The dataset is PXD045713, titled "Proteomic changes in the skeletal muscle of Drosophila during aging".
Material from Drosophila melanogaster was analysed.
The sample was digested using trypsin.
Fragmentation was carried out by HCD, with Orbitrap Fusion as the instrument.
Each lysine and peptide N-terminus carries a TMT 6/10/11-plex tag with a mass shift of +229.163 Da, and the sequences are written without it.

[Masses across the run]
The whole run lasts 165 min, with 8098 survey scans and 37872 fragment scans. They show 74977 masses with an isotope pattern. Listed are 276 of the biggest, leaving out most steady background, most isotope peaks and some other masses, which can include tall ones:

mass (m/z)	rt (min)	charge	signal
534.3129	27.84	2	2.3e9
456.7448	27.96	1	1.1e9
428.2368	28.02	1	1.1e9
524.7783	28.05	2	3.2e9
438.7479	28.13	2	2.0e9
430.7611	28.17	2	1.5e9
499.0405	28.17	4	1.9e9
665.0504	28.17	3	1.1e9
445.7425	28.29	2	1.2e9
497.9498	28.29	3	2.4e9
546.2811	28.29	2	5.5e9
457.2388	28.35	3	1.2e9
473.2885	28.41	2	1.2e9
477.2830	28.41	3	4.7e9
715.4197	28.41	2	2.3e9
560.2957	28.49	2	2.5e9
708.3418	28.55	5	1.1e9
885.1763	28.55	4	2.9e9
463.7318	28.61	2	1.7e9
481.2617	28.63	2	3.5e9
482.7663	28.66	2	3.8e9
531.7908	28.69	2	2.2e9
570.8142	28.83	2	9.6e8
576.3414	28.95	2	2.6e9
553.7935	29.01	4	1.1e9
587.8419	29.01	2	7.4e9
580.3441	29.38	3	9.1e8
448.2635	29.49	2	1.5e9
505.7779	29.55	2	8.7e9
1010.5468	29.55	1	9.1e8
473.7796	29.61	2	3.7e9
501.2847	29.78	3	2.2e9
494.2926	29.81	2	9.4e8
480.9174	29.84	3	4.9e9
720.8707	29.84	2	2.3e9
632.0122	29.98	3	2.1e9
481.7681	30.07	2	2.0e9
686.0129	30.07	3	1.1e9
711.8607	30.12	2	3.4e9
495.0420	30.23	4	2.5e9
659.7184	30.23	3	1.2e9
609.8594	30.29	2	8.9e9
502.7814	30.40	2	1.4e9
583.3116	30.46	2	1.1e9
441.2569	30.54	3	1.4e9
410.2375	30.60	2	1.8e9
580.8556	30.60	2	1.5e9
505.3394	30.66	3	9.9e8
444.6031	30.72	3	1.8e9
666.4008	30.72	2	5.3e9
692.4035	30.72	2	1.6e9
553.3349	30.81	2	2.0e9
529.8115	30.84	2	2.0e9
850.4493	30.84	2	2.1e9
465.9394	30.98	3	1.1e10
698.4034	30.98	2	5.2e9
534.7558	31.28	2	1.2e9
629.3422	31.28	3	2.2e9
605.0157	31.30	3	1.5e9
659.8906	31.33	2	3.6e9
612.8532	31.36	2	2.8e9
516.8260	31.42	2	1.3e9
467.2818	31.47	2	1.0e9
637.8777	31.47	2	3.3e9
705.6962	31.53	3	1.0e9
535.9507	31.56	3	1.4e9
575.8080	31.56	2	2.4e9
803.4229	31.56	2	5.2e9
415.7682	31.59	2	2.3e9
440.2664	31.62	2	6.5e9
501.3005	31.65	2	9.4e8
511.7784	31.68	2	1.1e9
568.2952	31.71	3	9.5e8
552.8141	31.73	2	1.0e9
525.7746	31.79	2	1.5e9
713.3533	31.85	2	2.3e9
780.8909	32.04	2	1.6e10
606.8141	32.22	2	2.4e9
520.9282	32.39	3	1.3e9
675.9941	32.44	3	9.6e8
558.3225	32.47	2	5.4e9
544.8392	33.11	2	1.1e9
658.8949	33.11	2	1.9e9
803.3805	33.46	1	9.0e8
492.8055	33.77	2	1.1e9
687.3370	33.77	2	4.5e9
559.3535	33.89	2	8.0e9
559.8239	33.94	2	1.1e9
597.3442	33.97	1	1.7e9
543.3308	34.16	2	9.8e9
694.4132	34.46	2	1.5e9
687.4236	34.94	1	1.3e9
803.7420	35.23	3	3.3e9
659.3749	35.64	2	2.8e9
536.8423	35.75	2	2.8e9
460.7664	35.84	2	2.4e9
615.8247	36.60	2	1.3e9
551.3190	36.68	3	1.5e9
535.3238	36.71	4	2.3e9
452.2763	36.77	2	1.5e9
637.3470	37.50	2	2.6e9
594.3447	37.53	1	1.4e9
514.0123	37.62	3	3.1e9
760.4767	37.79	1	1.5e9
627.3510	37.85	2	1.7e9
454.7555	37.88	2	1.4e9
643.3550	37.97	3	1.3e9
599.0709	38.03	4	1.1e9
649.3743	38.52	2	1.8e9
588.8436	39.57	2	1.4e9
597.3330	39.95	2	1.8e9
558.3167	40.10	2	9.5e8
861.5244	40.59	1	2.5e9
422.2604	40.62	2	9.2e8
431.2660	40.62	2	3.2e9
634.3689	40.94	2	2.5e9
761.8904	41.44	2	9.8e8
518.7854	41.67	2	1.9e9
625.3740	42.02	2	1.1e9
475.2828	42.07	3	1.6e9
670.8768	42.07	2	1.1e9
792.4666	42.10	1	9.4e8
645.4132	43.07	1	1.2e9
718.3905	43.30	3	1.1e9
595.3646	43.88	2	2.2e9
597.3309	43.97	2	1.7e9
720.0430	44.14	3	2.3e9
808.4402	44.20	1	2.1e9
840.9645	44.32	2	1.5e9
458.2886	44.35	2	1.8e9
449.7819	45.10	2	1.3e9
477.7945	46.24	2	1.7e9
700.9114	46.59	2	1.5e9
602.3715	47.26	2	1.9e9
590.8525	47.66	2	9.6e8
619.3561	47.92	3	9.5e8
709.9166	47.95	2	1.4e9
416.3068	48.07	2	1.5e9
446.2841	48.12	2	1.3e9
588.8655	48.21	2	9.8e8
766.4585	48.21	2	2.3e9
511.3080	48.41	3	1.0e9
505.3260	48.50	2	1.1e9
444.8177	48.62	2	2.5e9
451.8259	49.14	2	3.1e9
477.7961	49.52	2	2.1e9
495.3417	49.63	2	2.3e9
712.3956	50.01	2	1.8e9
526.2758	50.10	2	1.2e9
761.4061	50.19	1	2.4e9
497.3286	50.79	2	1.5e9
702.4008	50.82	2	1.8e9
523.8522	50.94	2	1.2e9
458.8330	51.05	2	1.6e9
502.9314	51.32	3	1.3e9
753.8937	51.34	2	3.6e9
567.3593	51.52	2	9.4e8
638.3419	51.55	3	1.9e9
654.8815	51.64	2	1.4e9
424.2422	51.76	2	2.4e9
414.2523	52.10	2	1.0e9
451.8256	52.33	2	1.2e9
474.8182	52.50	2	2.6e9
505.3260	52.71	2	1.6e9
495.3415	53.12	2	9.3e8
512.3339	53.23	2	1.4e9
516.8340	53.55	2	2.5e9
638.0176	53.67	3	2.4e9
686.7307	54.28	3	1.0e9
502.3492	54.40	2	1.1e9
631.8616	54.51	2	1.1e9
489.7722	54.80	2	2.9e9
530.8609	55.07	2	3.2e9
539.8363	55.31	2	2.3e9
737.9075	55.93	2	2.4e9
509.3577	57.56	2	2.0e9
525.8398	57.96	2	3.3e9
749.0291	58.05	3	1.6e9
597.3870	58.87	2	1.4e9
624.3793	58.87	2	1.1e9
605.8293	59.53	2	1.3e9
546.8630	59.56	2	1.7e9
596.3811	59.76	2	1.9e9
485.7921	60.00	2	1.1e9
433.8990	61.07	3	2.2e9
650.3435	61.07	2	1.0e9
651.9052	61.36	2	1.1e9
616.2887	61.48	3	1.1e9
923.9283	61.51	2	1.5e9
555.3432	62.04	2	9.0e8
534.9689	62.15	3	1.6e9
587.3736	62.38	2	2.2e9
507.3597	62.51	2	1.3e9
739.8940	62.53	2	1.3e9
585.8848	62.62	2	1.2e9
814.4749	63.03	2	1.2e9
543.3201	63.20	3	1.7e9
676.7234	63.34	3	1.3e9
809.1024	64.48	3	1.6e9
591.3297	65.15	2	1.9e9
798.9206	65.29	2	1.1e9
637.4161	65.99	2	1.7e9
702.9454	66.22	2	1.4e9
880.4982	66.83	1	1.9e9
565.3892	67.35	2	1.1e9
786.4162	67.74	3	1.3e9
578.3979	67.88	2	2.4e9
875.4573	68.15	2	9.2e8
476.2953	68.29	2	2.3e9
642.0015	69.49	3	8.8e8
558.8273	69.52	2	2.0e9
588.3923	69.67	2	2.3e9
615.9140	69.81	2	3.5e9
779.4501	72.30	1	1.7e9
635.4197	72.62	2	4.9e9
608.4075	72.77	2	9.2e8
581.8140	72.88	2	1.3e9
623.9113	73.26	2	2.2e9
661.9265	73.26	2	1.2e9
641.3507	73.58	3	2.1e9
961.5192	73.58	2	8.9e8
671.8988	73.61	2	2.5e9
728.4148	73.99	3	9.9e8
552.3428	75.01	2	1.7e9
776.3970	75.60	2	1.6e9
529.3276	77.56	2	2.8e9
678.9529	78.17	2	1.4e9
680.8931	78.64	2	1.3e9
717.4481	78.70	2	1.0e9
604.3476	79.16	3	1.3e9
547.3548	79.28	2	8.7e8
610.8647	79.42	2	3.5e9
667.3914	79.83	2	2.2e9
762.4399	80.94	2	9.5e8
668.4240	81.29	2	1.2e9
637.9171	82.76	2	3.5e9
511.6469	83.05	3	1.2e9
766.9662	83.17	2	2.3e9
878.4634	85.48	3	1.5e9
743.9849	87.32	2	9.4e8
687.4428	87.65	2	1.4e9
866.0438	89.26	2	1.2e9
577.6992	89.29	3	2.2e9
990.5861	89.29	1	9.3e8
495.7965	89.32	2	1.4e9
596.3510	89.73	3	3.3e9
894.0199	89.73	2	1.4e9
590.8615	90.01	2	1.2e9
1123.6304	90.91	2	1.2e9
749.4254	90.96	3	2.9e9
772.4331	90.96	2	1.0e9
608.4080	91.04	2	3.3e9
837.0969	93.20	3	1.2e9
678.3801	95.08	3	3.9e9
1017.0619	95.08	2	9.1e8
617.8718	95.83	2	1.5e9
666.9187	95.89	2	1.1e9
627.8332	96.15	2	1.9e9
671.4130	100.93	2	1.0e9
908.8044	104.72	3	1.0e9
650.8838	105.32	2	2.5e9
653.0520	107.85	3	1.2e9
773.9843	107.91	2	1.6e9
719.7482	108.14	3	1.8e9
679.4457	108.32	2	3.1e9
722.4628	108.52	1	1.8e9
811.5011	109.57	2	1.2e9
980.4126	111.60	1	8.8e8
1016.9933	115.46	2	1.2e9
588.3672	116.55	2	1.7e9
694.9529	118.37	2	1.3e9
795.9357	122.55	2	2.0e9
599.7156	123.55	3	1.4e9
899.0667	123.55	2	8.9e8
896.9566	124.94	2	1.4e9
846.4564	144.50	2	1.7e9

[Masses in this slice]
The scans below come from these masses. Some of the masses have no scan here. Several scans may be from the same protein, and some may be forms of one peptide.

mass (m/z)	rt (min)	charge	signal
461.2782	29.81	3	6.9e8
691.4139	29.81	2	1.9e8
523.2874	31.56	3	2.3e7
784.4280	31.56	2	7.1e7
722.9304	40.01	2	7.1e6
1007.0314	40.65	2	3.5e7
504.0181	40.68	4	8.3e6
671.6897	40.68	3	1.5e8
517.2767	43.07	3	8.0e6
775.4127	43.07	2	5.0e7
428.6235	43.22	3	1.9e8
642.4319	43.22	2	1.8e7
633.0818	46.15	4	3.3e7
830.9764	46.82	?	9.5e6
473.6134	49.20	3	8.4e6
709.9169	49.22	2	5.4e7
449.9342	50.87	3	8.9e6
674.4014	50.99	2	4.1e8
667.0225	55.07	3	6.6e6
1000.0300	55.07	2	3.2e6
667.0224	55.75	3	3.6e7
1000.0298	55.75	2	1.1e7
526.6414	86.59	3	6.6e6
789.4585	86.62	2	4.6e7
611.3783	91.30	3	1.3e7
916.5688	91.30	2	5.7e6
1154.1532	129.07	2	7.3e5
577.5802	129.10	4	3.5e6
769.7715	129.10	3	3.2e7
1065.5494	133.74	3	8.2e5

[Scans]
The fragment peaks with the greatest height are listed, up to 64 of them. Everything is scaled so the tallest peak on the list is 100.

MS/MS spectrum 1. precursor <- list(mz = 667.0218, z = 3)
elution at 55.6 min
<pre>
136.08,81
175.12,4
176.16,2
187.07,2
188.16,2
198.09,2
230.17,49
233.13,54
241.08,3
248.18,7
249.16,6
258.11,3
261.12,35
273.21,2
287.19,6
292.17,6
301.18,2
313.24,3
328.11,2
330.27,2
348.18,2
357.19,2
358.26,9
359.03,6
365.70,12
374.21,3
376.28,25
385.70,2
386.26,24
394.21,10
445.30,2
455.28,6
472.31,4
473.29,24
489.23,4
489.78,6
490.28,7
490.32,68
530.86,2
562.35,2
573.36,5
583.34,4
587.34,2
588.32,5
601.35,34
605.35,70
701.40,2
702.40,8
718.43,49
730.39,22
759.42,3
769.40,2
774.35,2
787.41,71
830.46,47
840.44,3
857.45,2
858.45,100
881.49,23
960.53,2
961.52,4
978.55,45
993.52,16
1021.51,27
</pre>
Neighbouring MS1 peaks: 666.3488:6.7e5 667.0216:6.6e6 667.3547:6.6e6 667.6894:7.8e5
Top hit: GVSQEGAYPYIDNK 0.99
From: RH39096p (CtsK2, A1ZAU4)
Ion assignments: 136.08 imm(Y) | 187.07 int EG | 230.17 tag ion | 233.13 int YP-CO | 258.11 int QE | 261.12 int YP | 287.19 b1 | 358.26 a2 | 374.21 int PYI | 376.28 y1 | 386.26 b2 | 445.30 a3 | 455.28 b3-H2O | 472.31 y2-H2O | 473.29 b3 | 489.23 int PYID | 489.78 y6^2 | 490.32 y2 | 573.36 a4 | 583.34 b4-H2O | 587.34 y3-H2O | 588.32 y3-NH3 | 601.35 b4 | 605.35 y3 | 701.40 y4-NH3 | 702.40 a5 | 718.43 y4 | 730.39 b5 | 759.42 a6 | 769.40 b6-H2O | 787.41 b6 | 830.46 a7 | 840.44 b7-H2O | 858.45 b7 | 881.49 y5 | 960.53 y6-H2O | 961.52 y6-NH3 | 978.55 y6 | 993.52 a8 | 1021.51 b8

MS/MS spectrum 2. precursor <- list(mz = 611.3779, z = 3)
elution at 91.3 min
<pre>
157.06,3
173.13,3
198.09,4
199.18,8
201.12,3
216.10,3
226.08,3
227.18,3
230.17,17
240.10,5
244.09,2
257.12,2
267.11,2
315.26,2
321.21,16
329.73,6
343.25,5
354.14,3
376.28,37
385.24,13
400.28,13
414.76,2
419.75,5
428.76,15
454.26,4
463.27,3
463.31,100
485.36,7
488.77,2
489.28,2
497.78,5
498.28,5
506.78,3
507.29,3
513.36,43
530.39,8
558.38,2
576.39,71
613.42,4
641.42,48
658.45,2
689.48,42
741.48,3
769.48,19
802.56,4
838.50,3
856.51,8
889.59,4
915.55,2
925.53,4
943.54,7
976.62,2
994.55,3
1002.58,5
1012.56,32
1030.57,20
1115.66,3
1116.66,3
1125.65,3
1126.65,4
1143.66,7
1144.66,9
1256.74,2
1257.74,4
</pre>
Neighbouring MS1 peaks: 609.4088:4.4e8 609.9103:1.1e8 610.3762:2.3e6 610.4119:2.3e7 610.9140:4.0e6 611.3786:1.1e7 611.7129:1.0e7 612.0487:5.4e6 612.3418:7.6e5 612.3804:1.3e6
Top hit: LGLQQSSSILISK 0.99
From: 3',5'-cyclic-AMP phosphodiesterase (dnc, P12252)
Ion assignments: 173.13 int SI-CO | 198.09 int QS-H2O | 199.18 int IL-CO | 201.12 int SI | 216.10 int QS | 227.18 int IL | 230.17 tag ion | 257.12 int QQ | 315.26 a1 | 343.25 b1 | 376.28 y1 | 400.28 b2 | 463.31 y2 | 485.36 a3 | 513.36 b3 | 558.38 y3-H2O | 576.39 y3 | 613.42 a4 | 641.42 b4 | 689.48 y4 | 741.48 a5 | 769.48 b5 | 802.56 y5 | 838.50 b6-H2O | 856.51 b6 | 889.59 y6 | 915.55 a7 | 925.53 b7-H2O | 943.54 b7 | 976.62 y7 | 1002.58 a8 | 1012.56 b8-H2O | 1030.57 b8 | 1115.66 a9 | 1116.66 a9 iso1 | 1125.65 b9-H2O | 1126.65 b9-H2O iso1 | 1143.66 b9 | 1144.66 b9 iso1 | 1256.74 b10

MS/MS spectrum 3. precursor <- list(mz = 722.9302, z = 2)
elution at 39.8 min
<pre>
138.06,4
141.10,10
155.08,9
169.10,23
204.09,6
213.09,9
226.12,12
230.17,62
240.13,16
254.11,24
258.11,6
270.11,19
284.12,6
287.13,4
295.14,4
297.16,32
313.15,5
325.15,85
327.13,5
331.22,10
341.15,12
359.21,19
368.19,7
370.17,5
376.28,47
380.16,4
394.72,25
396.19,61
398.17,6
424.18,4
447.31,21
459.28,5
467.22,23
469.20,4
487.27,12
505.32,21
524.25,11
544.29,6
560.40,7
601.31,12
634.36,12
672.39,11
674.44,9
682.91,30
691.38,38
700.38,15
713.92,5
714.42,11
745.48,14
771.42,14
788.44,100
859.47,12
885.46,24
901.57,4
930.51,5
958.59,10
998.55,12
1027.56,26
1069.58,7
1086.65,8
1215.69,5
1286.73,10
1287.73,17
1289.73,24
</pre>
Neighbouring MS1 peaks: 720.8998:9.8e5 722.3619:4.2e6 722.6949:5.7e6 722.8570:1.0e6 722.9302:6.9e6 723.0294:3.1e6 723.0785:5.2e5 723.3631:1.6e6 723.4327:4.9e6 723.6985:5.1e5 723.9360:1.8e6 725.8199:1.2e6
Top hit: EQGGVANIAK 0.99
From: Uridine 5'-monophosphate synthase (r-l, Q01637)
Ion assignments: 230.17 tag ion | 331.22 a1 | 359.21 b1 | 376.28 y1 | 447.31 y2 | 459.28 a2 | 487.27 b2 | 544.29 b3 | 560.40 y3 | 601.31 b4 | 672.39 a5 | 674.44 y4 | 700.38 b5 | 713.92 prec-H2O^2 | 714.42 prec-NH3^2 | 745.48 y5 | 771.42 b6 | 885.46 b7 | 901.57 y7 | 958.59 y8 | 998.55 b8 | 1069.58 b9 | 1086.65 y9

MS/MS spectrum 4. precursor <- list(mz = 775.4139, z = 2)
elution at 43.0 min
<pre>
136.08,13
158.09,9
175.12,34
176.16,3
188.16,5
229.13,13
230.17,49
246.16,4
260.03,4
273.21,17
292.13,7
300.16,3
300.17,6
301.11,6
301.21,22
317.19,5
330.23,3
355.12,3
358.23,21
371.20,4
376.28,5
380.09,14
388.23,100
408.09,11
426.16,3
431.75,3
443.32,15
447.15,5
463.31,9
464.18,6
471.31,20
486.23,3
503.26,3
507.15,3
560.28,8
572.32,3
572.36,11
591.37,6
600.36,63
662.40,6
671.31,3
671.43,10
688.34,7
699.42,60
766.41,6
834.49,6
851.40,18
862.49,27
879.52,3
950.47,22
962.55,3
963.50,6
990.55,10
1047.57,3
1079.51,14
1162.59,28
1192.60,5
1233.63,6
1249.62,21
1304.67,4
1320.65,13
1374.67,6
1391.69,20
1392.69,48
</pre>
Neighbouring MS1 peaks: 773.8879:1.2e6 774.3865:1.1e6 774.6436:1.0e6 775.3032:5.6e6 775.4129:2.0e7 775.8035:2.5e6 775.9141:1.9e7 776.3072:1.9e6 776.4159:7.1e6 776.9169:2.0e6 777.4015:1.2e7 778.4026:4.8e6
Top hit: AGLEVYQGDAAAR 0.99
From: UBX domain-containing protein 4 (anon-WO0172774.24, Q9Y114)
Ion assignments: 136.08 imm(Y) | 158.09 y1-NH3 | 175.12 y1 | 229.13 y2-NH3 | 230.17 tag ion | 246.16 y2 | 273.21 a1 | 292.13 int YQ | 300.16 int GLE | 300.17 y3-NH3 | 301.11 int QGD | 301.21 b1 | 317.19 y3 | 330.23 a2 | 358.23 b2 | 371.20 y4-NH3 | 388.23 y4 | 443.32 a3 | 464.18 int YQGD | 471.31 b3 | 486.23 y5-NH3 | 503.26 y5 | 560.28 y6 | 572.36 a4 | 600.36 b4 | 671.31 y7-NH3 | 671.43 a5 | 688.34 y7 | 699.42 b5 | 766.41 prec-H2O^2 | 834.49 a6 | 851.40 y8 | 862.49 b6 | 950.47 y9 | 962.55 a7 | 990.55 b7 | 1047.57 b8 | 1079.51 y10 | 1162.59 b9 | 1192.60 y11 | 1233.63 b10 | 1249.62 y12 | 1304.67 b11

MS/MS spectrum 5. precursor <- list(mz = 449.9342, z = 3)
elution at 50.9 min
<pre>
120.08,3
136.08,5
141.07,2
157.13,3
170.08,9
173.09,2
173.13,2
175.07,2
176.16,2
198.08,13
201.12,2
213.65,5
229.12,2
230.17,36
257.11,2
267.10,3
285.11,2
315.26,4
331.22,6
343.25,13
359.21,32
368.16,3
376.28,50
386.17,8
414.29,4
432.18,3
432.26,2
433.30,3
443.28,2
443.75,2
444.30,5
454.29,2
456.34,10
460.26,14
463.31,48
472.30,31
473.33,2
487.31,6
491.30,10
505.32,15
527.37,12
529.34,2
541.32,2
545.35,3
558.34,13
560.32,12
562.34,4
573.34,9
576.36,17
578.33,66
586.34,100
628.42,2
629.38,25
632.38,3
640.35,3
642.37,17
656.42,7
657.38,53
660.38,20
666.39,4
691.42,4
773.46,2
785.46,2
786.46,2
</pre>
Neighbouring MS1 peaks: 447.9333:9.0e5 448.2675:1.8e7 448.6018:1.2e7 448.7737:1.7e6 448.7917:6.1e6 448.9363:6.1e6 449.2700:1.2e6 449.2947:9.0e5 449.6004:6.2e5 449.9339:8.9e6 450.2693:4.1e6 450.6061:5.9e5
Top hit: ELNALDSK 0.99
From: Fermitin 2 (Fit2, Q9VVD2)
Ion assignments: 201.12 int LD-CO | 229.12 int LD | 230.17 tag ion | 331.22 a1 | 359.21 b1 | 376.28 y1 | 444.30 a2 | 454.29 b2-H2O | 463.31 y2 | 472.30 b2 | 558.34 a3 | 560.32 y3-H2O | 578.33 y3 | 586.34 b3 | 629.38 a4 | 640.35 b4-NH3 | 657.38 b4 | 691.42 y4
Probable co-eluting peptide: LIAEEADK, 3+, precursor 449.60. Ions: 456.34 b2 | 491.30 y2 | 527.37 b3 | 562.34 y3 | 656.42 b4 | 785.46 b5

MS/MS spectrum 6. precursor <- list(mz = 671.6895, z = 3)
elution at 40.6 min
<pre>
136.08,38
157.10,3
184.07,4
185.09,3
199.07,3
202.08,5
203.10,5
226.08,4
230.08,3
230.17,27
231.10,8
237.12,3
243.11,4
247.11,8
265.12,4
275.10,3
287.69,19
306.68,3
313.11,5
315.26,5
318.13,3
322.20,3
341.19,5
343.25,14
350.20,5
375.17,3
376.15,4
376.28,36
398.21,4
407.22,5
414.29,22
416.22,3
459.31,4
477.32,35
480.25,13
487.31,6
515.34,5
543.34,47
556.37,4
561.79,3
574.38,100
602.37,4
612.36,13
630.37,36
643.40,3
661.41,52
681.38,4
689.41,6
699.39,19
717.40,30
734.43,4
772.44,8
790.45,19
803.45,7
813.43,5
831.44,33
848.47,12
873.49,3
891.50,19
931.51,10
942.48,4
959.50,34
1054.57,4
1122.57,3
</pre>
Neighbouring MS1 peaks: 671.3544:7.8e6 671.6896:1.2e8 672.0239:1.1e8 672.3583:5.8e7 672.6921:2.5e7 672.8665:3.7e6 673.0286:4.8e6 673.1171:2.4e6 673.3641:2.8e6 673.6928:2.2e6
Top hit: LAESSNQYTESPTK 0.99
From: AT14148p (Sccpdh1, Q9VN86)
Ion assignments: 136.08 imm(Y) | 157.10 int SP-CO | 184.07 int SN-H2O | 185.09 int SP | 202.08 int SN | 203.10 int TE-CO | 230.17 tag ion | 231.10 int TE | 237.12 int YT-CO | 243.11 int NQ | 247.11 int YT-H2O | 265.12 int YT | 287.69 y3^2 | 315.26 a1 | 318.13 int TES | 322.20 y4-H2O^2 | 343.25 b1 | 376.28 y1 | 414.29 b2 | 459.31 y2-H2O | 477.32 y2 | 515.34 a3 | 543.34 b3 | 556.37 y3-H2O | 574.38 y3 | 602.37 a4 | 612.36 b4-H2O | 630.37 b4 | 643.40 y4-H2O | 661.41 y4 | 689.41 a5 | 699.39 b5-H2O | 717.40 b5 | 772.44 y5-H2O | 790.45 y5 | 803.45 a6 | 813.43 b6-H2O | 831.44 b6 | 873.49 y6-H2O | 891.50 y6 | 931.51 a7 | 942.48 b7-NH3 | 959.50 b7 | 1054.57 y7 | 1122.57 b8

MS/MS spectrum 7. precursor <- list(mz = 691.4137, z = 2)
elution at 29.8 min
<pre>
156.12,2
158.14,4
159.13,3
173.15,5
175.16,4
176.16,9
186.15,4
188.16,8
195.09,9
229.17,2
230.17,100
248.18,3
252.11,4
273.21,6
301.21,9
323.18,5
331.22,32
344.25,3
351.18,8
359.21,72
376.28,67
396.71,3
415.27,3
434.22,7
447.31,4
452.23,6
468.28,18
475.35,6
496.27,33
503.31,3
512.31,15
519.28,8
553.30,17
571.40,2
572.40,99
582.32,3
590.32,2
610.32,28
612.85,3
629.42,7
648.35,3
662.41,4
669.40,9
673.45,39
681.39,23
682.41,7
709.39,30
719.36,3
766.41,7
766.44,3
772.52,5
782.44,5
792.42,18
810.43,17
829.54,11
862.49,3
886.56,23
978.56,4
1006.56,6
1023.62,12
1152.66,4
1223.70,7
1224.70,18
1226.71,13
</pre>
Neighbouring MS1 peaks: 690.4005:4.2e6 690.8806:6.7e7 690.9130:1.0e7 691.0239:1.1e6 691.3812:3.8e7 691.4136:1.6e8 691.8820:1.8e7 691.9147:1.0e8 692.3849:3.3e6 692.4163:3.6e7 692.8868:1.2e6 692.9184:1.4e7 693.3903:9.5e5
Top hit: EHGGVTPVK 0.99
From: RH39096p (CtsK2, A1ZAU4)
Ion assignments: 195.09 int HG | 230.17 tag ion | 252.11 int HGG | 331.22 a1 | 351.18 int HGGV | 359.21 b1 | 376.28 y1 | 396.71 b6-H2O^2 | 415.27 y6^2 | 468.28 a2 | 475.35 y2 | 496.27 b2 | 503.31 y8-H2O^2 | 512.31 y8^2 | 553.30 b3 | 572.40 y3 | 582.32 a4 | 610.32 b4 | 673.45 y4 | 681.39 a5 | 682.41 prec-H2O^2 | 709.39 b5 | 772.52 y5 | 782.44 a6 | 792.42 b6-H2O | 810.43 b6 | 829.54 y6 | 886.56 y7 | 978.56 a8 | 1006.56 b8 | 1023.62 y8

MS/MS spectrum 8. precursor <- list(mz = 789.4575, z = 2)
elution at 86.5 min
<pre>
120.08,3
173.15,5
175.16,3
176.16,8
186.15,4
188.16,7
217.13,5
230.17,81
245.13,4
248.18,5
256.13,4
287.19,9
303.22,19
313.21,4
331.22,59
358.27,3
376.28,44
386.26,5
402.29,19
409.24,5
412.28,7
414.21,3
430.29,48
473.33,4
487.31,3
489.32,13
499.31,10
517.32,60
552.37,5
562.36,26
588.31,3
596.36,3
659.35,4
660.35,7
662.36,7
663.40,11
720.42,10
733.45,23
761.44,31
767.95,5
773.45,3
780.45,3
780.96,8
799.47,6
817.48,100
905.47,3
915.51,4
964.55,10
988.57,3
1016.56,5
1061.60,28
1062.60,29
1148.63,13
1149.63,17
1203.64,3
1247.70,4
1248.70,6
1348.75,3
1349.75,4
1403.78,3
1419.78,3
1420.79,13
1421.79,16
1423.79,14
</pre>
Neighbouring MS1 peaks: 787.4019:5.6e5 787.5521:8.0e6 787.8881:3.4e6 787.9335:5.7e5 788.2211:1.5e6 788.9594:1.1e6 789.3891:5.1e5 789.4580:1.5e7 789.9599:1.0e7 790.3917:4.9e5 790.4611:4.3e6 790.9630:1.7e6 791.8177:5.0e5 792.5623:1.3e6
Top hit: TVSPFPGTWK 0.99
From: Fermitin 2 (Fit2, Q9VVD2)
Ion assignments: 120.08 imm(F) | 217.13 int PF-CO | 230.17 tag ion | 245.13 int PF | 256.13 int PGT | 303.22 a1 | 331.22 b1 | 358.27 y1-H2O | 376.28 y1 | 402.29 a2 | 409.24 y5^2 | 412.28 b2-H2O | 430.29 b2 | 489.32 a3 | 499.31 b3-H2O | 517.32 b3 | 562.36 y2 | 596.36 b4-H2O | 663.40 y3 | 720.42 y4 | 733.45 a5 | 761.44 b5 | 780.45 prec-H2O^2 | 799.47 y5-H2O | 817.48 y5 | 915.51 b7 | 964.55 y6 | 988.57 a8 | 1016.56 b8 | 1061.60 y7 | 1062.60 y7 iso1 | 1148.63 y8 | 1149.63 y8 iso1 | 1247.70 y9

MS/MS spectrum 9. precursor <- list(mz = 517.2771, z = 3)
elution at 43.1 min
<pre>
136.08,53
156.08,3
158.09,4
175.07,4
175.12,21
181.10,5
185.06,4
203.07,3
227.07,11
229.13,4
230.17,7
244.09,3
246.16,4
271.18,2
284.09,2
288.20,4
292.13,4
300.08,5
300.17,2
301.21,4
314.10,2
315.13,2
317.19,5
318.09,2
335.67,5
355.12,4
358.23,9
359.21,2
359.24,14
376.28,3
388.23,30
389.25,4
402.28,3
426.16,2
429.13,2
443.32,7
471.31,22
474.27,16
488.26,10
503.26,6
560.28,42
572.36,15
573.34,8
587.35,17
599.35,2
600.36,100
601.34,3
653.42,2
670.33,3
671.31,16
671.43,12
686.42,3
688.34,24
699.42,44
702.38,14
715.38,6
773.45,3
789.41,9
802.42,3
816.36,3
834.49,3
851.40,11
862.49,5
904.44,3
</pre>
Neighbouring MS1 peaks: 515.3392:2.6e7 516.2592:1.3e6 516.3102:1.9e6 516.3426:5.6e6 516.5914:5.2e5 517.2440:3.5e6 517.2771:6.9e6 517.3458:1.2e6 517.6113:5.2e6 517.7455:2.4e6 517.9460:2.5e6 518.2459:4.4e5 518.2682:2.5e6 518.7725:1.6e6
Same neutral mass as scan 4, in a different charge state and at about the same time. Recurring here: scan 4's y1, y2, y3, y4, y5, y6, y7 and y8.
Top hit: AGLEVYQGDAAAR 0.99
From: UBX domain-containing protein 4 (anon-WO0172774.24, Q9Y114)
Ion assignments: 136.08 imm(Y) | 158.09 y1-NH3 | 175.12 y1 | 229.13 y2-NH3 | 230.17 tag ion | 244.09 int GDA | 246.16 y2 | 292.13 int YQ | 300.17 y3-NH3 | 301.21 b1 | 315.13 int GDAA | 317.19 y3 | 335.67 y7-H2O^2 | 358.23 b2 | 388.23 y4 | 443.32 a3 | 471.31 b3 | 503.26 y5 | 560.28 y6 | 572.36 a4 | 600.36 b4 | 670.33 y7-H2O | 671.31 y7-NH3 | 671.43 a5 | 688.34 y7 | 699.42 b5 | 834.49 a6 | 851.40 y8 | 862.49 b6

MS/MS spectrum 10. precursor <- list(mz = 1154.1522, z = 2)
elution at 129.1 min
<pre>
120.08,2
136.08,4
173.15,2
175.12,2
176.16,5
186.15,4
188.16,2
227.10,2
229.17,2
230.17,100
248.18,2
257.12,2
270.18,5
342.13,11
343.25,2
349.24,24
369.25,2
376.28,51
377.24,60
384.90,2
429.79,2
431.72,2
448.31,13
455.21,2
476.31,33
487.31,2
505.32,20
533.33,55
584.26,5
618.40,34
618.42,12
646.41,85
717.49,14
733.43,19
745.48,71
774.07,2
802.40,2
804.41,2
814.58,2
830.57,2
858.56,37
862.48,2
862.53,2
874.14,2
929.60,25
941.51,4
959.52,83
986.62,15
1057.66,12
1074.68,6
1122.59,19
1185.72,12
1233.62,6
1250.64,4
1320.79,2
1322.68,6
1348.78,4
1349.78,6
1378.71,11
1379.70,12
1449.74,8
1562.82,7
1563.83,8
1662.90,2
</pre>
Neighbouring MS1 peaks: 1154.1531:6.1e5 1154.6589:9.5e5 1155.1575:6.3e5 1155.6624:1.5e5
Top hit: FVGLVLAGAQYPEDLEK 0.99
From: aralkylamine N-acetyltransferase (AANATL3, Q9VIQ1)
Ion assignments: 120.08 imm(F) | 136.08 imm(Y) | 227.10 int PE | 230.17 tag ion | 257.12 int GAQ | 270.18 int VGL | 342.13 int PED | 349.24 a1 | 369.25 int VGLV | 376.28 y1 | 377.24 b1 | 448.31 a2 | 455.21 int PEDL | 476.31 b2 | 487.31 y2-H2O | 505.32 y2 | 533.33 b3 | 584.26 int PEDLE | 618.40 y3 | 618.42 a4 | 646.41 b4 | 717.49 a5 | 733.43 y4 | 745.48 b5 | 830.57 a6 | 858.56 b6 | 862.48 y5 | 929.60 b7 | 941.51 y6-H2O | 959.52 y6 | 986.62 b8 | 1057.66 b9 | 1122.59 y7 | 1185.72 b10 | 1233.62 y8-NH3 | 1250.64 y8 | 1320.79 a11 | 1348.78 b11 | 1349.78 b11 iso1 | 1378.71 y10 | 1379.70 y10 iso1 | 1449.74 y11 | 1562.82 y12 | 1563.83 y12 iso1

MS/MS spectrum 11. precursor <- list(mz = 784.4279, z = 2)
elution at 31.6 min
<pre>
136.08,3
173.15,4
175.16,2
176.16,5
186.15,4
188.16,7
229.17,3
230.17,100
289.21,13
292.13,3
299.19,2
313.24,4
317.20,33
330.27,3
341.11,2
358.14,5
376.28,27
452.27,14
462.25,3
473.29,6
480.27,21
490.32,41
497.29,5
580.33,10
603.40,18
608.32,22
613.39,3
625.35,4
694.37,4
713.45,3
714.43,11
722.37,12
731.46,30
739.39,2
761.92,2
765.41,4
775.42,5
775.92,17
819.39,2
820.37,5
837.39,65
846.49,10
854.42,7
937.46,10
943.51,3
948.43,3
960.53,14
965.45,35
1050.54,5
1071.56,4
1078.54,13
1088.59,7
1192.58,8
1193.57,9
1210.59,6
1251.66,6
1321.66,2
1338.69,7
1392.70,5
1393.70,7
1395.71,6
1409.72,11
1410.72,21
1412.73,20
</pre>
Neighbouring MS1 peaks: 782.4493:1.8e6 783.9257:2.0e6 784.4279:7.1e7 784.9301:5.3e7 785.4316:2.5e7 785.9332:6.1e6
Top hit: SYQNDQINK 0.99
From: Eukaryotic translation initiation factor 3 subunit L (eIF3l, Q9VTU4)
Ion assignments: 136.08 imm(Y) | 230.17 tag ion | 289.21 a1 | 292.13 int YQ | 317.20 b1 | 358.14 int QND | 376.28 y1 | 452.27 a2 | 462.25 b2-H2O | 473.29 y2-NH3 | 480.27 b2 | 490.32 y2 | 580.33 a3 | 603.40 y3 | 608.32 b3 | 694.37 a4 | 713.45 y4-H2O | 714.43 y4-NH3 | 722.37 b4 | 731.46 y4 | 775.42 prec-H2O^2 | 775.92 prec-NH3^2 | 819.39 b5-H2O | 820.37 b5-NH3 | 837.39 b5 | 846.49 y5 | 937.46 a6 | 943.51 y6-NH3 | 948.43 b6-NH3 | 960.53 y6 | 965.45 b6 | 1050.54 a7 | 1071.56 y7-NH3 | 1078.54 b7 | 1088.59 y7 | 1192.58 b8 | 1251.66 y8

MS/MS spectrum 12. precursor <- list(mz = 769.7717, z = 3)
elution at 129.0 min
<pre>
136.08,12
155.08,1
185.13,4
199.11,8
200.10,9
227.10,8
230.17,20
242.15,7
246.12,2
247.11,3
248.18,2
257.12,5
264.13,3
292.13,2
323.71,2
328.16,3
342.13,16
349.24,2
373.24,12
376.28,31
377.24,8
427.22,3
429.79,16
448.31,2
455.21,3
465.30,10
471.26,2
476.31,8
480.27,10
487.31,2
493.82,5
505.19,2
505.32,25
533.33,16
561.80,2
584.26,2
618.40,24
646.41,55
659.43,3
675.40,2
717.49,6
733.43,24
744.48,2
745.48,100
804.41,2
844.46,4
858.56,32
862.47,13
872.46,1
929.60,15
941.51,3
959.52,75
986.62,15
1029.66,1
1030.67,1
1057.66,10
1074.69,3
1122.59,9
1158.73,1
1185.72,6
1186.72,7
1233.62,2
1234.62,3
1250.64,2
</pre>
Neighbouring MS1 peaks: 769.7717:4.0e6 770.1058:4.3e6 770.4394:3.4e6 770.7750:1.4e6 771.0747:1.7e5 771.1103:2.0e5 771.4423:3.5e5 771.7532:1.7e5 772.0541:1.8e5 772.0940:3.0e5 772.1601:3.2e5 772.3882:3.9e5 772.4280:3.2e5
The same neutral mass as scan 10, in a different charge state and at about the same time. Recurring here: that scan's y1, y2, y3, y4, y5, y6, y7 and y8.
Top hit: FVGLVLAGAQYPEDLEK 0.99
From: aralkylamine N-acetyltransferase (AANATL3, Q9VIQ1)
Ion assignments: 136.08 imm(Y) | 185.13 int LA | 199.11 int PE-CO | 200.10 int AQ | 227.10 int PE | 230.17 tag ion | 242.15 int LAG | 257.12 int GAQ | 264.13 int QY-CO | 292.13 int QY | 328.16 int AGAQ | 342.13 int PED | 349.24 a1 | 376.28 y1 | 377.24 b1 | 448.31 a2 | 455.21 int PEDL | 471.26 y6-H2O^2 | 476.31 b2 | 480.27 y6^2 | 487.31 y2-H2O | 505.19 int YPED | 505.32 y2 | 533.33 b3 | 561.80 y7^2 | 584.26 int PEDLE | 618.40 y3 | 646.41 b4 | 717.49 a5 | 733.43 y4 | 745.48 b5 | 844.46 y5-H2O | 858.56 b6 | 862.47 y5 | 929.60 b7 | 941.51 y6-H2O | 959.52 y6 | 986.62 b8 | 1029.66 a9 | 1030.67 a9 iso1 | 1057.66 b9 | 1122.59 y7 | 1185.72 b10 | 1186.72 b10 iso1 | 1233.62 y8-NH3 | 1234.62 y8-NH3 iso1 | 1250.64 y8

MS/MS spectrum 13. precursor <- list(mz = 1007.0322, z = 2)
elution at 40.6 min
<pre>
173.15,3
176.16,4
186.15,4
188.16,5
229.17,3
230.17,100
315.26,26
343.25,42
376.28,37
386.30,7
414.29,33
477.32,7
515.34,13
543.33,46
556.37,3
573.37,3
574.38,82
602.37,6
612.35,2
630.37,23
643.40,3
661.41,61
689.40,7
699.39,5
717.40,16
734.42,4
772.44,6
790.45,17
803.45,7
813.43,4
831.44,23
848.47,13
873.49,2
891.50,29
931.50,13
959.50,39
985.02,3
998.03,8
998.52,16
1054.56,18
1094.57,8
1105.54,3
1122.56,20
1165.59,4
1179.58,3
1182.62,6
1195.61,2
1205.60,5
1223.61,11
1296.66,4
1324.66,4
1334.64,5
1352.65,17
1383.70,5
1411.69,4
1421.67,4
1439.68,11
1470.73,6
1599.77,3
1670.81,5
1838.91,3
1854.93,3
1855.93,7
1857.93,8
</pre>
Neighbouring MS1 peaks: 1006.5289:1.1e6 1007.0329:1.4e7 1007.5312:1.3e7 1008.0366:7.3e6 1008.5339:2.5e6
Same neutral mass as scan 6, at another charge and at about the same time. Shared peaks include scan 6's b8, y1, y2, y3, y4, y5, y6 and y7.
Top hit: LAESSNQYTESPTK 0.99
From: AT14148p (Sccpdh1, Q9VN86)
Ion assignments: 230.17 tag ion | 315.26 a1 | 343.25 b1 | 376.28 y1 | 386.30 a2 | 414.29 b2 | 477.32 y2 | 515.34 a3 | 543.33 b3 | 556.37 y3-H2O | 574.38 y3 | 602.37 a4 | 612.35 b4-H2O | 630.37 b4 | 643.40 y4-H2O | 661.41 y4 | 689.40 a5 | 699.39 b5-H2O | 717.40 b5 | 772.44 y5-H2O | 790.45 y5 | 803.45 a6 | 813.43 b6-H2O | 831.44 b6 | 873.49 y6-H2O | 891.50 y6 | 931.50 a7 | 959.50 b7 | 998.03 prec-H2O^2 | 998.52 prec-NH3^2 | 1054.56 y7 | 1094.57 a8 | 1105.54 b8-NH3 | 1122.56 b8 | 1165.59 y8-NH3 | 1182.62 y8 | 1195.61 a9 | 1205.60 b9-H2O | 1223.61 b9 | 1296.66 y9 | 1324.66 a10 | 1334.64 b10-H2O | 1352.65 b10 | 1383.70 y10 | 1411.69 a11 | 1421.67 b11-H2O | 1439.68 b11 | 1470.73 y11 | 1599.77 y12 | 1670.81 y13

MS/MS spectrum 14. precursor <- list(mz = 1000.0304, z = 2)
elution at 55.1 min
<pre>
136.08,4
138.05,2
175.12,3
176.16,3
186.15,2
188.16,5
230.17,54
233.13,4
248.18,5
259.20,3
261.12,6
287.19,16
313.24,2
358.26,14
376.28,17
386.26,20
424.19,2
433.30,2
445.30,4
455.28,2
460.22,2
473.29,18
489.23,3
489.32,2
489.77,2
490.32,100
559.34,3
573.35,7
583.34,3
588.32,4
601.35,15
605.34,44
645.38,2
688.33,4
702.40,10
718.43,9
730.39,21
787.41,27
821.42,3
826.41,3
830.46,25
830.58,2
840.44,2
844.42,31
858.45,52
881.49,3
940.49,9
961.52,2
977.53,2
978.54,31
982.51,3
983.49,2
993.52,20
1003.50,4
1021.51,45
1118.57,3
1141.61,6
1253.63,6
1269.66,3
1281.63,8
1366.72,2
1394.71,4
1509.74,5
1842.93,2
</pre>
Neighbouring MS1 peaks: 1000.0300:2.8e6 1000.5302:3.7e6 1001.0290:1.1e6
Same neutral mass as scan 1, in a different charge state and at about the same time. The peaks in common include that scan's b7, b8, y1, y2, y3, y4, y5 and y6.
Top hit: GVSQEGAYPYIDNK 0.99
From: RH39096p (CtsK2, A1ZAU4)
Ion assignments: 136.08 imm(Y) | 230.17 tag ion | 233.13 int YP-CO | 259.20 a1 | 261.12 int YP | 287.19 b1 | 358.26 a2 | 376.28 y1 | 386.26 b2 | 424.19 int YPY | 445.30 a3 | 455.28 b3-H2O | 473.29 b3 | 489.23 int PYID | 490.32 y2 | 573.35 a4 | 583.34 b4-H2O | 588.32 y3-NH3 | 601.35 b4 | 605.34 y3 | 702.40 a5 | 718.43 y4 | 730.39 b5 | 787.41 b6 | 830.46 a7 | 840.44 b7-H2O | 858.45 b7 | 881.49 y5 | 961.52 y6-NH3 | 978.54 y6 | 993.52 a8 | 1003.50 b8-H2O | 1021.51 b8 | 1118.57 b9 | 1141.61 y7 | 1253.63 a10 | 1269.66 y9 | 1281.63 b10 | 1366.72 a11 | 1394.71 b11 | 1509.74 b12

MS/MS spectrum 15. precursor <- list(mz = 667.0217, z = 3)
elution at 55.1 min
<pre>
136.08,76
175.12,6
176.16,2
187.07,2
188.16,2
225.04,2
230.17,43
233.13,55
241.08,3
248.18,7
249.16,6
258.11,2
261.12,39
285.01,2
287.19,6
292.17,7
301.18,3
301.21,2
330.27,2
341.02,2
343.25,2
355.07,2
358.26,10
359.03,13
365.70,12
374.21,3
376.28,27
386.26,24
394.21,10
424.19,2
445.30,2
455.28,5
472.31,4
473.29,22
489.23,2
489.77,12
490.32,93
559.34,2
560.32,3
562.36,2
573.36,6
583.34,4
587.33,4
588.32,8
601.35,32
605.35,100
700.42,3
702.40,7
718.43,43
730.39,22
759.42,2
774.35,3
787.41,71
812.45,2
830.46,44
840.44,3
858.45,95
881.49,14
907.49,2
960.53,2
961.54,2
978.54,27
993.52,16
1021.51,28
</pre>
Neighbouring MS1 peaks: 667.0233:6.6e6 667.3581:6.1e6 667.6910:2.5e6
The same precursor as scan 1. Shared peaks include that scan's b8, y1, y2, y3, y4, y5, y6 and y6^2.
Top hit: GVSQEGAYPYIDNK 0.99
From: RH39096p (CtsK2, A1ZAU4)
Ion assignments: 136.08 imm(Y) | 187.07 int EG | 230.17 tag ion | 233.13 int YP-CO | 258.11 int QE | 261.12 int YP | 287.19 b1 | 358.26 a2 | 374.21 int PYI | 376.28 y1 | 386.26 b2 | 424.19 int YPY | 445.30 a3 | 455.28 b3-H2O | 472.31 y2-H2O | 473.29 b3 | 489.23 int PYID | 489.77 y6^2 | 490.32 y2 | 573.36 a4 | 583.34 b4-H2O | 587.33 y3-H2O | 588.32 y3-NH3 | 601.35 b4 | 605.35 y3 | 700.42 y4-H2O | 702.40 a5 | 718.43 y4 | 730.39 b5 | 759.42 a6 | 787.41 b6 | 830.46 a7 | 840.44 b7-H2O | 858.45 b7 | 881.49 y5 | 960.53 y6-H2O | 961.54 y6-H2O iso1 | 978.54 y6 | 993.52 a8 | 1021.51 b8

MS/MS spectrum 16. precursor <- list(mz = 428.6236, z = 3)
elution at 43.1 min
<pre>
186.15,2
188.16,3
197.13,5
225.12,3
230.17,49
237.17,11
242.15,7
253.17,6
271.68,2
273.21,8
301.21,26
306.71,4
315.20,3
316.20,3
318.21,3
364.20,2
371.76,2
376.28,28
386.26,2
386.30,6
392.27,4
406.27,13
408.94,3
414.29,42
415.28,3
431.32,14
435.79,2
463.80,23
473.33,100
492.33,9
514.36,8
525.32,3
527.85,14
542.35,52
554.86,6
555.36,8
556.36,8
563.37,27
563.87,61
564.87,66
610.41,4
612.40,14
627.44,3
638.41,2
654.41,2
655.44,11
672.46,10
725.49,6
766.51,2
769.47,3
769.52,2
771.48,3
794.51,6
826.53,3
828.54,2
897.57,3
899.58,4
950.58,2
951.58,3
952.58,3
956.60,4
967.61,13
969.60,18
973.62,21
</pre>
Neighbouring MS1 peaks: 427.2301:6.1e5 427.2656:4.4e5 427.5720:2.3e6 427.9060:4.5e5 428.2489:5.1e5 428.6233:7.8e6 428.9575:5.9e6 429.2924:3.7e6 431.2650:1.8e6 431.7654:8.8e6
Top hit: ALQLRPK 0.99
From: Fermitin 2 (Fit2, Q9VVD2)
Ion assignments: 230.17 tag ion | 237.17 y2^2 | 242.15 int LQ | 273.21 a1 | 301.21 b1 | 306.71 y3-NH3^2 | 371.76 y4^2 | 376.28 y1 | 386.30 a2 | 406.27 b5^2 | 414.29 b2 | 435.79 y5^2 | 473.33 y2 | 492.33 y6^2 | 514.36 a3 | 525.32 b3-NH3 | 542.35 b3 | 612.40 y3-NH3 | 627.44 a4 | 638.41 b4-NH3 | 655.44 b4 | 725.49 y4-NH3 | 794.51 b5-NH3

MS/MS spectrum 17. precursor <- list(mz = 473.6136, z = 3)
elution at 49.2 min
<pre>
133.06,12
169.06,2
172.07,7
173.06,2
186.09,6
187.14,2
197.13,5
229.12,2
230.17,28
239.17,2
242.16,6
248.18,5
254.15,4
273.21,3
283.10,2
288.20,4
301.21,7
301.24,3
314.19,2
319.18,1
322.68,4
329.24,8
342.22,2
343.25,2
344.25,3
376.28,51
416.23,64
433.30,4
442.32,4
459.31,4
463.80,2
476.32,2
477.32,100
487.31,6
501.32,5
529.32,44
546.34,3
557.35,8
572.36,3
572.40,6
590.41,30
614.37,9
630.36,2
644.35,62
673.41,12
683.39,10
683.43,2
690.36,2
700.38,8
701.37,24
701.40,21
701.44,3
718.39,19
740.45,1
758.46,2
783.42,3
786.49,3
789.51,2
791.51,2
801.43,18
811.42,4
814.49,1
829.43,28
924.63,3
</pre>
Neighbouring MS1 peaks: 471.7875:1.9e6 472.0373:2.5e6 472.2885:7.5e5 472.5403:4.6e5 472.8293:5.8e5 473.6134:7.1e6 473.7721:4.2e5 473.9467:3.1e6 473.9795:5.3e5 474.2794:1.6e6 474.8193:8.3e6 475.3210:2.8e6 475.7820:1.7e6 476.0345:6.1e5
Top hit: ADLDGQLTK 0.99
From: Thioredoxin-2 (Trx2, Q9V429)
Ion assignments: 173.06 int DG | 186.09 int GQ | 229.12 int DL | 230.17 tag ion | 239.17 y2^2 | 273.21 a1 | 301.21 b1 | 376.28 y1 | 416.23 b2 | 459.31 y2-H2O | 477.32 y2 | 501.32 a3 | 529.32 b3 | 572.40 y3-H2O | 590.41 y3 | 644.35 b4 | 701.37 b5 | 701.44 y4-NH3 | 758.46 y5-NH3 | 801.43 a6 | 811.42 b6-H2O | 829.43 b6

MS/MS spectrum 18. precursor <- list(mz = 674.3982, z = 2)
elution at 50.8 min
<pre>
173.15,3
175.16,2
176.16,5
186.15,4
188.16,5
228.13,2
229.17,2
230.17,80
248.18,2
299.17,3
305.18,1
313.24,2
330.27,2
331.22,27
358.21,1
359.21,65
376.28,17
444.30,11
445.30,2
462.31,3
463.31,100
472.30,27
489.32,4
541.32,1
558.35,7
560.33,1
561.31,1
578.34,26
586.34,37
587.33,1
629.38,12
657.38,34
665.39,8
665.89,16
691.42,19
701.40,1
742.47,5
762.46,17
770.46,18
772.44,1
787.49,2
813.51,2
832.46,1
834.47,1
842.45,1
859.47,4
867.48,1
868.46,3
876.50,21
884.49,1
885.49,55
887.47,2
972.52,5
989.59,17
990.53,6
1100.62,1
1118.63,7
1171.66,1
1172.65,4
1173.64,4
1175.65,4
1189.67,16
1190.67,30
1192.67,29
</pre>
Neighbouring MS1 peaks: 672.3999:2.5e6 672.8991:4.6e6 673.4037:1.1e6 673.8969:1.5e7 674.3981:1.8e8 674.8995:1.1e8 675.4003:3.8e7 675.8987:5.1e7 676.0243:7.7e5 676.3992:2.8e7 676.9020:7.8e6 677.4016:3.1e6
The same neutral mass as scan 5, at another charge and at about the same time. Shared peaks include scan 5's b1, b2, b3, b4, y1, y2, y3 and y4.
Top hit: ELNALDSK 0.99
From: Fermitin 2 (Fit2, Q9VVD2)
Ion assignments: 228.13 int LN | 230.17 tag ion | 299.17 int LNA | 331.22 a1 | 359.21 b1 | 376.28 y1 | 444.30 a2 | 445.30 y2-H2O | 463.31 y2 | 472.30 b2 | 558.35 a3 | 560.33 y3-H2O | 561.31 y3-NH3 | 578.34 y3 | 586.34 b3 | 629.38 a4 | 657.38 b4 | 665.39 prec-H2O^2 | 665.89 prec-NH3^2 | 691.42 y4 | 742.47 a5 | 762.46 y5 | 770.46 b5 | 859.47 y6-NH3 | 867.48 b6-H2O | 868.46 b6-NH3 | 876.50 y6 | 885.49 b6 | 972.52 b7 | 989.59 y7

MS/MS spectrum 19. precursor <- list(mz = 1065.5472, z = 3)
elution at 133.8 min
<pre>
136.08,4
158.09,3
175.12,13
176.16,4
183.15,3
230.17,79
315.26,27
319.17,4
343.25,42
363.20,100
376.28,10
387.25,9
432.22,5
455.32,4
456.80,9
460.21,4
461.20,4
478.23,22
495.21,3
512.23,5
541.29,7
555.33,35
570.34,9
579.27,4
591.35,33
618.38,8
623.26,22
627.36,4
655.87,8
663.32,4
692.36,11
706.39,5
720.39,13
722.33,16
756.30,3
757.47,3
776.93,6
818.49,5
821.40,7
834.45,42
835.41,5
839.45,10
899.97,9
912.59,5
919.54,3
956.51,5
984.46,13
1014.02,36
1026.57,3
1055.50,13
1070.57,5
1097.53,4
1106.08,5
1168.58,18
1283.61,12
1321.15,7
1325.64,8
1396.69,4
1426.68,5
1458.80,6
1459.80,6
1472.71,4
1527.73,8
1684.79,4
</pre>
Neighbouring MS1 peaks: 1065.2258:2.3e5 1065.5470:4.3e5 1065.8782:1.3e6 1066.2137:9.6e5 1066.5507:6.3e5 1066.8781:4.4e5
Top hit: LPDKPGDEELDMLDLAYELTDTSR 0.99
From: Adrenodoxin-like protein 2, mitochondrial (Fdx2, Q8SZA8)
Ion assignments: 136.08 imm(Y) | 158.09 y1-NH3 | 175.12 y1 | 230.17 tag ion | 315.26 a1 | 343.25 b1 | 363.20 y3 | 455.32 int KP | 456.80 b4^2 | 460.21 y4-H2O | 461.20 y4-NH3 | 478.23 y4 | 555.33 b3 | 570.34 int PDK | 579.27 y5 | 591.35 b7^2 | 627.36 int DKPG | 655.87 b8^2 | 692.36 y6 | 720.39 b9^2 | 776.93 b10^2 | 821.40 y7 | 834.45 b11^2 | 839.45 int PDKPGD | 899.97 b12^2 | 912.59 b4 | 956.51 b13^2 | 984.46 y8 | 1014.02 b14^2 | 1055.50 y9 | 1070.57 b15^2 | 1106.08 b16^2 | 1168.58 y10 | 1283.61 y11 | 1396.69 y12 | 1426.68 y23^2 | 1527.73 y13

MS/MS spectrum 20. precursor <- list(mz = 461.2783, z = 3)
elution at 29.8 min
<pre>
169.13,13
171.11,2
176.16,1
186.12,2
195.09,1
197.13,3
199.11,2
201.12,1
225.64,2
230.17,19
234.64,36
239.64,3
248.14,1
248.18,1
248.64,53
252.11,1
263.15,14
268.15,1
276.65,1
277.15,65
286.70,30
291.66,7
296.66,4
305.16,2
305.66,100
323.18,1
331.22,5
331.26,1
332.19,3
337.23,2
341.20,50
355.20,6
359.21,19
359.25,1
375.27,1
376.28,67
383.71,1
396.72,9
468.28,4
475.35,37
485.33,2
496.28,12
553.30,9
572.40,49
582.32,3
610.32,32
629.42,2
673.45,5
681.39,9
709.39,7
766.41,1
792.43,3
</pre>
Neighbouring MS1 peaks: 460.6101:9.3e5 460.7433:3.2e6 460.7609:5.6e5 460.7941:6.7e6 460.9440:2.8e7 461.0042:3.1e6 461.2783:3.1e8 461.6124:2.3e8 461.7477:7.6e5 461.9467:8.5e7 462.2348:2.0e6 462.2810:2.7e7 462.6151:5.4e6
Same neutral mass as scan 7, in a different charge state and at about the same time. Shared peaks include that scan's b2, b3, b4, b5, y1, y2, y3 and y4.
Top hit: EHGGVTPVK 0.99
From: RH39096p (CtsK2, A1ZAU4)
Ion assignments: 169.13 int PV-CO | 171.11 int TP-CO | 195.09 int HG | 197.13 int PV | 199.11 int TP | 201.12 int VT | 230.17 tag ion | 239.64 b2-H2O^2 | 248.64 b2^2 | 252.11 int HGG | 268.15 b3-H2O^2 | 277.15 b3^2 | 286.70 y3^2 | 296.66 b4-H2O^2 | 305.66 b4^2 | 331.22 a1 | 337.23 y4^2 | 355.20 b5^2 | 359.21 b1 | 359.25 y1-NH3 | 376.28 y1 | 396.72 b6-H2O^2 | 468.28 a2 | 475.35 y2 | 496.28 b2 | 553.30 b3 | 572.40 y3 | 582.32 a4 | 610.32 b4 | 673.45 y4 | 681.39 a5 | 709.39 b5 | 792.43 b6-H2O

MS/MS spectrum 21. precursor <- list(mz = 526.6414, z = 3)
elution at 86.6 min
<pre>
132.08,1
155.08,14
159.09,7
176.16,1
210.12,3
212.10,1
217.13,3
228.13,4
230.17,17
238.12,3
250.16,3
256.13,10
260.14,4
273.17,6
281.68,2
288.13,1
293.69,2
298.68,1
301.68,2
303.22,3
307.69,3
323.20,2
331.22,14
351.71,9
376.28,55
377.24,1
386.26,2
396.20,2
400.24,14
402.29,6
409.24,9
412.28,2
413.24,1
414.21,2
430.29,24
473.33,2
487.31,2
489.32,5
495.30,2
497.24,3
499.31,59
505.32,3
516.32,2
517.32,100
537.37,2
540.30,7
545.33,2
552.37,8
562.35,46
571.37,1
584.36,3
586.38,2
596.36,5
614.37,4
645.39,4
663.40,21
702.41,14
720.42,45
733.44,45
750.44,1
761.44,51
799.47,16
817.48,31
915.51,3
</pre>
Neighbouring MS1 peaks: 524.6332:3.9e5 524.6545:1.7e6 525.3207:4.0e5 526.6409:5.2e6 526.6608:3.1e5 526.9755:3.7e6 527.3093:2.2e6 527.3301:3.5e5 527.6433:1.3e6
Same neutral mass as scan 8, in a different charge state and at about the same time. Recurring here: that scan's b5, b7, y1, y2, y3, y4, y5 and y5^2.
Top hit: TVSPFPGTWK 0.99
From: Fermitin 2 (Fit2, Q9VVD2)
Ion assignments: 155.08 int PG | 159.09 imm(W) | 230.17 tag ion | 238.12 int PGT-H2O | 256.13 int PGT | 260.14 int TW-CO | 273.17 y2-NH3^2 | 281.68 y2^2 | 288.13 int TW | 303.22 a1 | 323.20 y3-H2O^2 | 331.22 b1 | 351.71 y4-H2O^2 | 376.28 y1 | 400.24 y5-H2O^2 | 402.29 a2 | 409.24 y5^2 | 412.28 b2-H2O | 430.29 b2 | 489.32 a3 | 499.31 b3-H2O | 517.32 b3 | 545.33 y2-NH3 | 562.35 y2 | 586.38 a4 | 596.36 b4-H2O | 614.37 b4 | 645.39 y3-H2O | 663.40 y3 | 702.41 y4-H2O | 720.42 y4 | 733.44 a5 | 761.44 b5 | 799.47 y5-H2O | 817.48 y5 | 915.51 b7

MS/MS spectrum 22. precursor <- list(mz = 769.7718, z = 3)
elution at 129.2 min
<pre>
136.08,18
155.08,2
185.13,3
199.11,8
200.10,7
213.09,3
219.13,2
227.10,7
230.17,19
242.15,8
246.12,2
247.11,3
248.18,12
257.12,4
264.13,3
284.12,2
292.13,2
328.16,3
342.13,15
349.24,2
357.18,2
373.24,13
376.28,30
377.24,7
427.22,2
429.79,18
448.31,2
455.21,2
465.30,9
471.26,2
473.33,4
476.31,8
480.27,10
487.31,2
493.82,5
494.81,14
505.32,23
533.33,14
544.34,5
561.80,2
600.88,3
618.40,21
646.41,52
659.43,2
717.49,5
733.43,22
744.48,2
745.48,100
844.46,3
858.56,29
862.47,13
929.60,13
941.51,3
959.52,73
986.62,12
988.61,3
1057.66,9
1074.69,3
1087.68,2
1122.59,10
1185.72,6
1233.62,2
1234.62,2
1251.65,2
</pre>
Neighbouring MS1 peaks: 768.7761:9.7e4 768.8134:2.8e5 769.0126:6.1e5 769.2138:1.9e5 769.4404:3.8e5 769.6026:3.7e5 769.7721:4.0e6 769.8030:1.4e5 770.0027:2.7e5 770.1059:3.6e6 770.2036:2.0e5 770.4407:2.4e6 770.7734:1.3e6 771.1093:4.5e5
Same precursor as scan 12 and at about the same time. The peaks in common include that scan's y2, y3, y4, y5, y6, y6^2, y7 and y7^2.
Top hit: FVGLVLAGAQYPEDLEK 0.99
From: aralkylamine N-acetyltransferase (AANATL3, Q9VIQ1)
Ion assignments: 136.08 imm(Y) | 185.13 int LA | 199.11 int PE-CO | 200.10 int AQ | 227.10 int PE | 230.17 tag ion | 242.15 int LAG | 257.12 int GAQ | 264.13 int QY-CO | 292.13 int QY | 328.16 int AGAQ | 342.13 int PED | 349.24 a1 | 376.28 y1 | 377.24 b1 | 448.31 a2 | 455.21 int PEDL | 471.26 y6-H2O^2 | 476.31 b2 | 480.27 y6^2 | 487.31 y2-H2O | 505.32 y2 | 533.33 b3 | 561.80 y7^2 | 618.40 y3 | 646.41 b4 | 717.49 a5 | 733.43 y4 | 745.48 b5 | 844.46 y5-H2O | 858.56 b6 | 862.47 y5 | 929.60 b7 | 941.51 y6-H2O | 959.52 y6 | 986.62 b8 | 1057.66 b9 | 1122.59 y7 | 1185.72 b10 | 1233.62 y8-NH3 | 1234.62 y8-NH3 iso1

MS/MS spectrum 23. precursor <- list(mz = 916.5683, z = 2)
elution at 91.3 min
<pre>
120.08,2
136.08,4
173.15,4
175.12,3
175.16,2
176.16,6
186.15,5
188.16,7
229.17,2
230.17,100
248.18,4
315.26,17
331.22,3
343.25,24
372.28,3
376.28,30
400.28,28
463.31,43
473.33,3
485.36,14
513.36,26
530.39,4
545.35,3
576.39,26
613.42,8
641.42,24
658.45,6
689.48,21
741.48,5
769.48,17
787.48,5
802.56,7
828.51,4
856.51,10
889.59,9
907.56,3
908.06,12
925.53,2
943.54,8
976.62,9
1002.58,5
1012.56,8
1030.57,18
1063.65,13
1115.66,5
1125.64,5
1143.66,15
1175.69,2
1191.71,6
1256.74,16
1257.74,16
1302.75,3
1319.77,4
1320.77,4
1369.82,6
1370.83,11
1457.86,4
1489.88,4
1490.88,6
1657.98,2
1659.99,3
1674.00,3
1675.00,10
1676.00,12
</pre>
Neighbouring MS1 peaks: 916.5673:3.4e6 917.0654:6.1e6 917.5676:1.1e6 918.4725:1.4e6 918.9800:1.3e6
The same neutral mass as scan 2, at another charge and at about the same time. Recurring here: that scan's b10, y1, y2, y3, y4, y5, y6 and y7.
Top hit: LGLQQSSSILISK 0.99
From: 3',5'-cyclic-AMP phosphodiesterase (dnc, P12252)
Ion assignments: 230.17 tag ion | 315.26 a1 | 343.25 b1 | 372.28 a2 | 376.28 y1 | 400.28 b2 | 463.31 y2 | 485.36 a3 | 513.36 b3 | 576.39 y3 | 613.42 a4 | 641.42 b4 | 689.48 y4 | 741.48 a5 | 769.48 b5 | 802.56 y5 | 828.51 a6 | 856.51 b6 | 889.59 y6 | 907.56 prec-H2O^2 | 908.06 prec-NH3^2 | 925.53 b7-H2O | 943.54 b7 | 976.62 y7 | 1002.58 a8 | 1012.56 b8-H2O | 1030.57 b8 | 1063.65 y8 | 1115.66 a9 | 1125.64 b9-H2O | 1143.66 b9 | 1191.71 y9 | 1256.74 b10 | 1257.74 b10 iso1 | 1302.75 y10-NH3 | 1319.77 y10 | 1320.77 y10 iso1 | 1369.82 b11 | 1489.88 y12 | 1490.88 y12 iso1

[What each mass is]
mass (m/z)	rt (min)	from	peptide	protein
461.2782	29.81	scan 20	EHGGVTPVK	CtsK2
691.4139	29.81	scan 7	EHGGVTPVK	CtsK2
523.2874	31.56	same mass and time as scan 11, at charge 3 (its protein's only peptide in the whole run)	SYQNDQINK	eIF3l (rests on one peptide)
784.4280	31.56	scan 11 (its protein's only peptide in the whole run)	SYQNDQINK	eIF3l (rests on one peptide)
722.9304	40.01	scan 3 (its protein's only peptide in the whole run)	EQGGVANIAK	r-l (rests on one peptide)
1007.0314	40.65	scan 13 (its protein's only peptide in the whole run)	LAESSNQYTESPTK	Sccpdh1 (rests on one peptide)
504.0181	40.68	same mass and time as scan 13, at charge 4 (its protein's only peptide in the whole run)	LAESSNQYTESPTK	Sccpdh1 (rests on one peptide)
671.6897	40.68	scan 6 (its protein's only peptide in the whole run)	LAESSNQYTESPTK	Sccpdh1 (rests on one peptide)
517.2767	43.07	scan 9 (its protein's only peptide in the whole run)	AGLEVYQGDAAAR	UBX domain-containing protein 4 (Q9Y114) (rests on one peptide)
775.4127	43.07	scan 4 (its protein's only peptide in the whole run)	AGLEVYQGDAAAR	UBX domain-containing protein 4 (Q9Y114) (rests on one peptide)
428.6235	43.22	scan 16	ALQLRPK	Fit2
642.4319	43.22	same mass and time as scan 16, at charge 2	ALQLRPK	Fit2
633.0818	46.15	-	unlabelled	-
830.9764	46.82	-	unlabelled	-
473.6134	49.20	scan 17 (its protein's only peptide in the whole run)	ADLDGQLTK	Trx2 (rests on one peptide)
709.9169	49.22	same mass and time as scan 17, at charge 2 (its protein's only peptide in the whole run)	ADLDGQLTK	Trx2 (rests on one peptide)
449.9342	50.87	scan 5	ELNALDSK	Fit2
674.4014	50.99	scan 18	ELNALDSK	Fit2
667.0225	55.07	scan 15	GVSQEGAYPYIDNK	CtsK2
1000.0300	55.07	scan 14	GVSQEGAYPYIDNK	CtsK2
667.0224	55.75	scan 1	GVSQEGAYPYIDNK	CtsK2
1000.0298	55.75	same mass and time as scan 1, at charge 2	GVSQEGAYPYIDNK	CtsK2
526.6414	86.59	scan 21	TVSPFPGTWK	Fit2
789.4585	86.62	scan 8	TVSPFPGTWK	Fit2
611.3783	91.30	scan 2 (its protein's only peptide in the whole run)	LGLQQSSSILISK	dnc (rests on one peptide)
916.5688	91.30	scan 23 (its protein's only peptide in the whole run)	LGLQQSSSILISK	dnc (rests on one peptide)
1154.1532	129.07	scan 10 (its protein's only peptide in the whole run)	FVGLVLAGAQYPEDLEK	AANATL3 (rests on one peptide)
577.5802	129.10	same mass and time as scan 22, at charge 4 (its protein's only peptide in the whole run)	FVGLVLAGAQYPEDLEK	AANATL3 (rests on one peptide)
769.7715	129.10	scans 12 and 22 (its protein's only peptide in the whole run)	FVGLVLAGAQYPEDLEK	AANATL3 (rests on one peptide)
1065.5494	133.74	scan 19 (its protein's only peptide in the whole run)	LPDKPGDEELDMLDLAYELTDTSR	Fdx2 (rests on one peptide)

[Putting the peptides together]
- Scans 1, 7, 14, 15 and 20: 2 peptides of RH39096p (CtsK2, A1ZAU4). These scans cover residues 211-219 and 287-300 of its 420 residues.
- Scans 5, 8, 16, 18 and 21: 3 peptides of Fermitin 2 (Fit2, Q9VVD2). These scans cover residues 216-225, 261-267 and 584-591 of its 715 residues.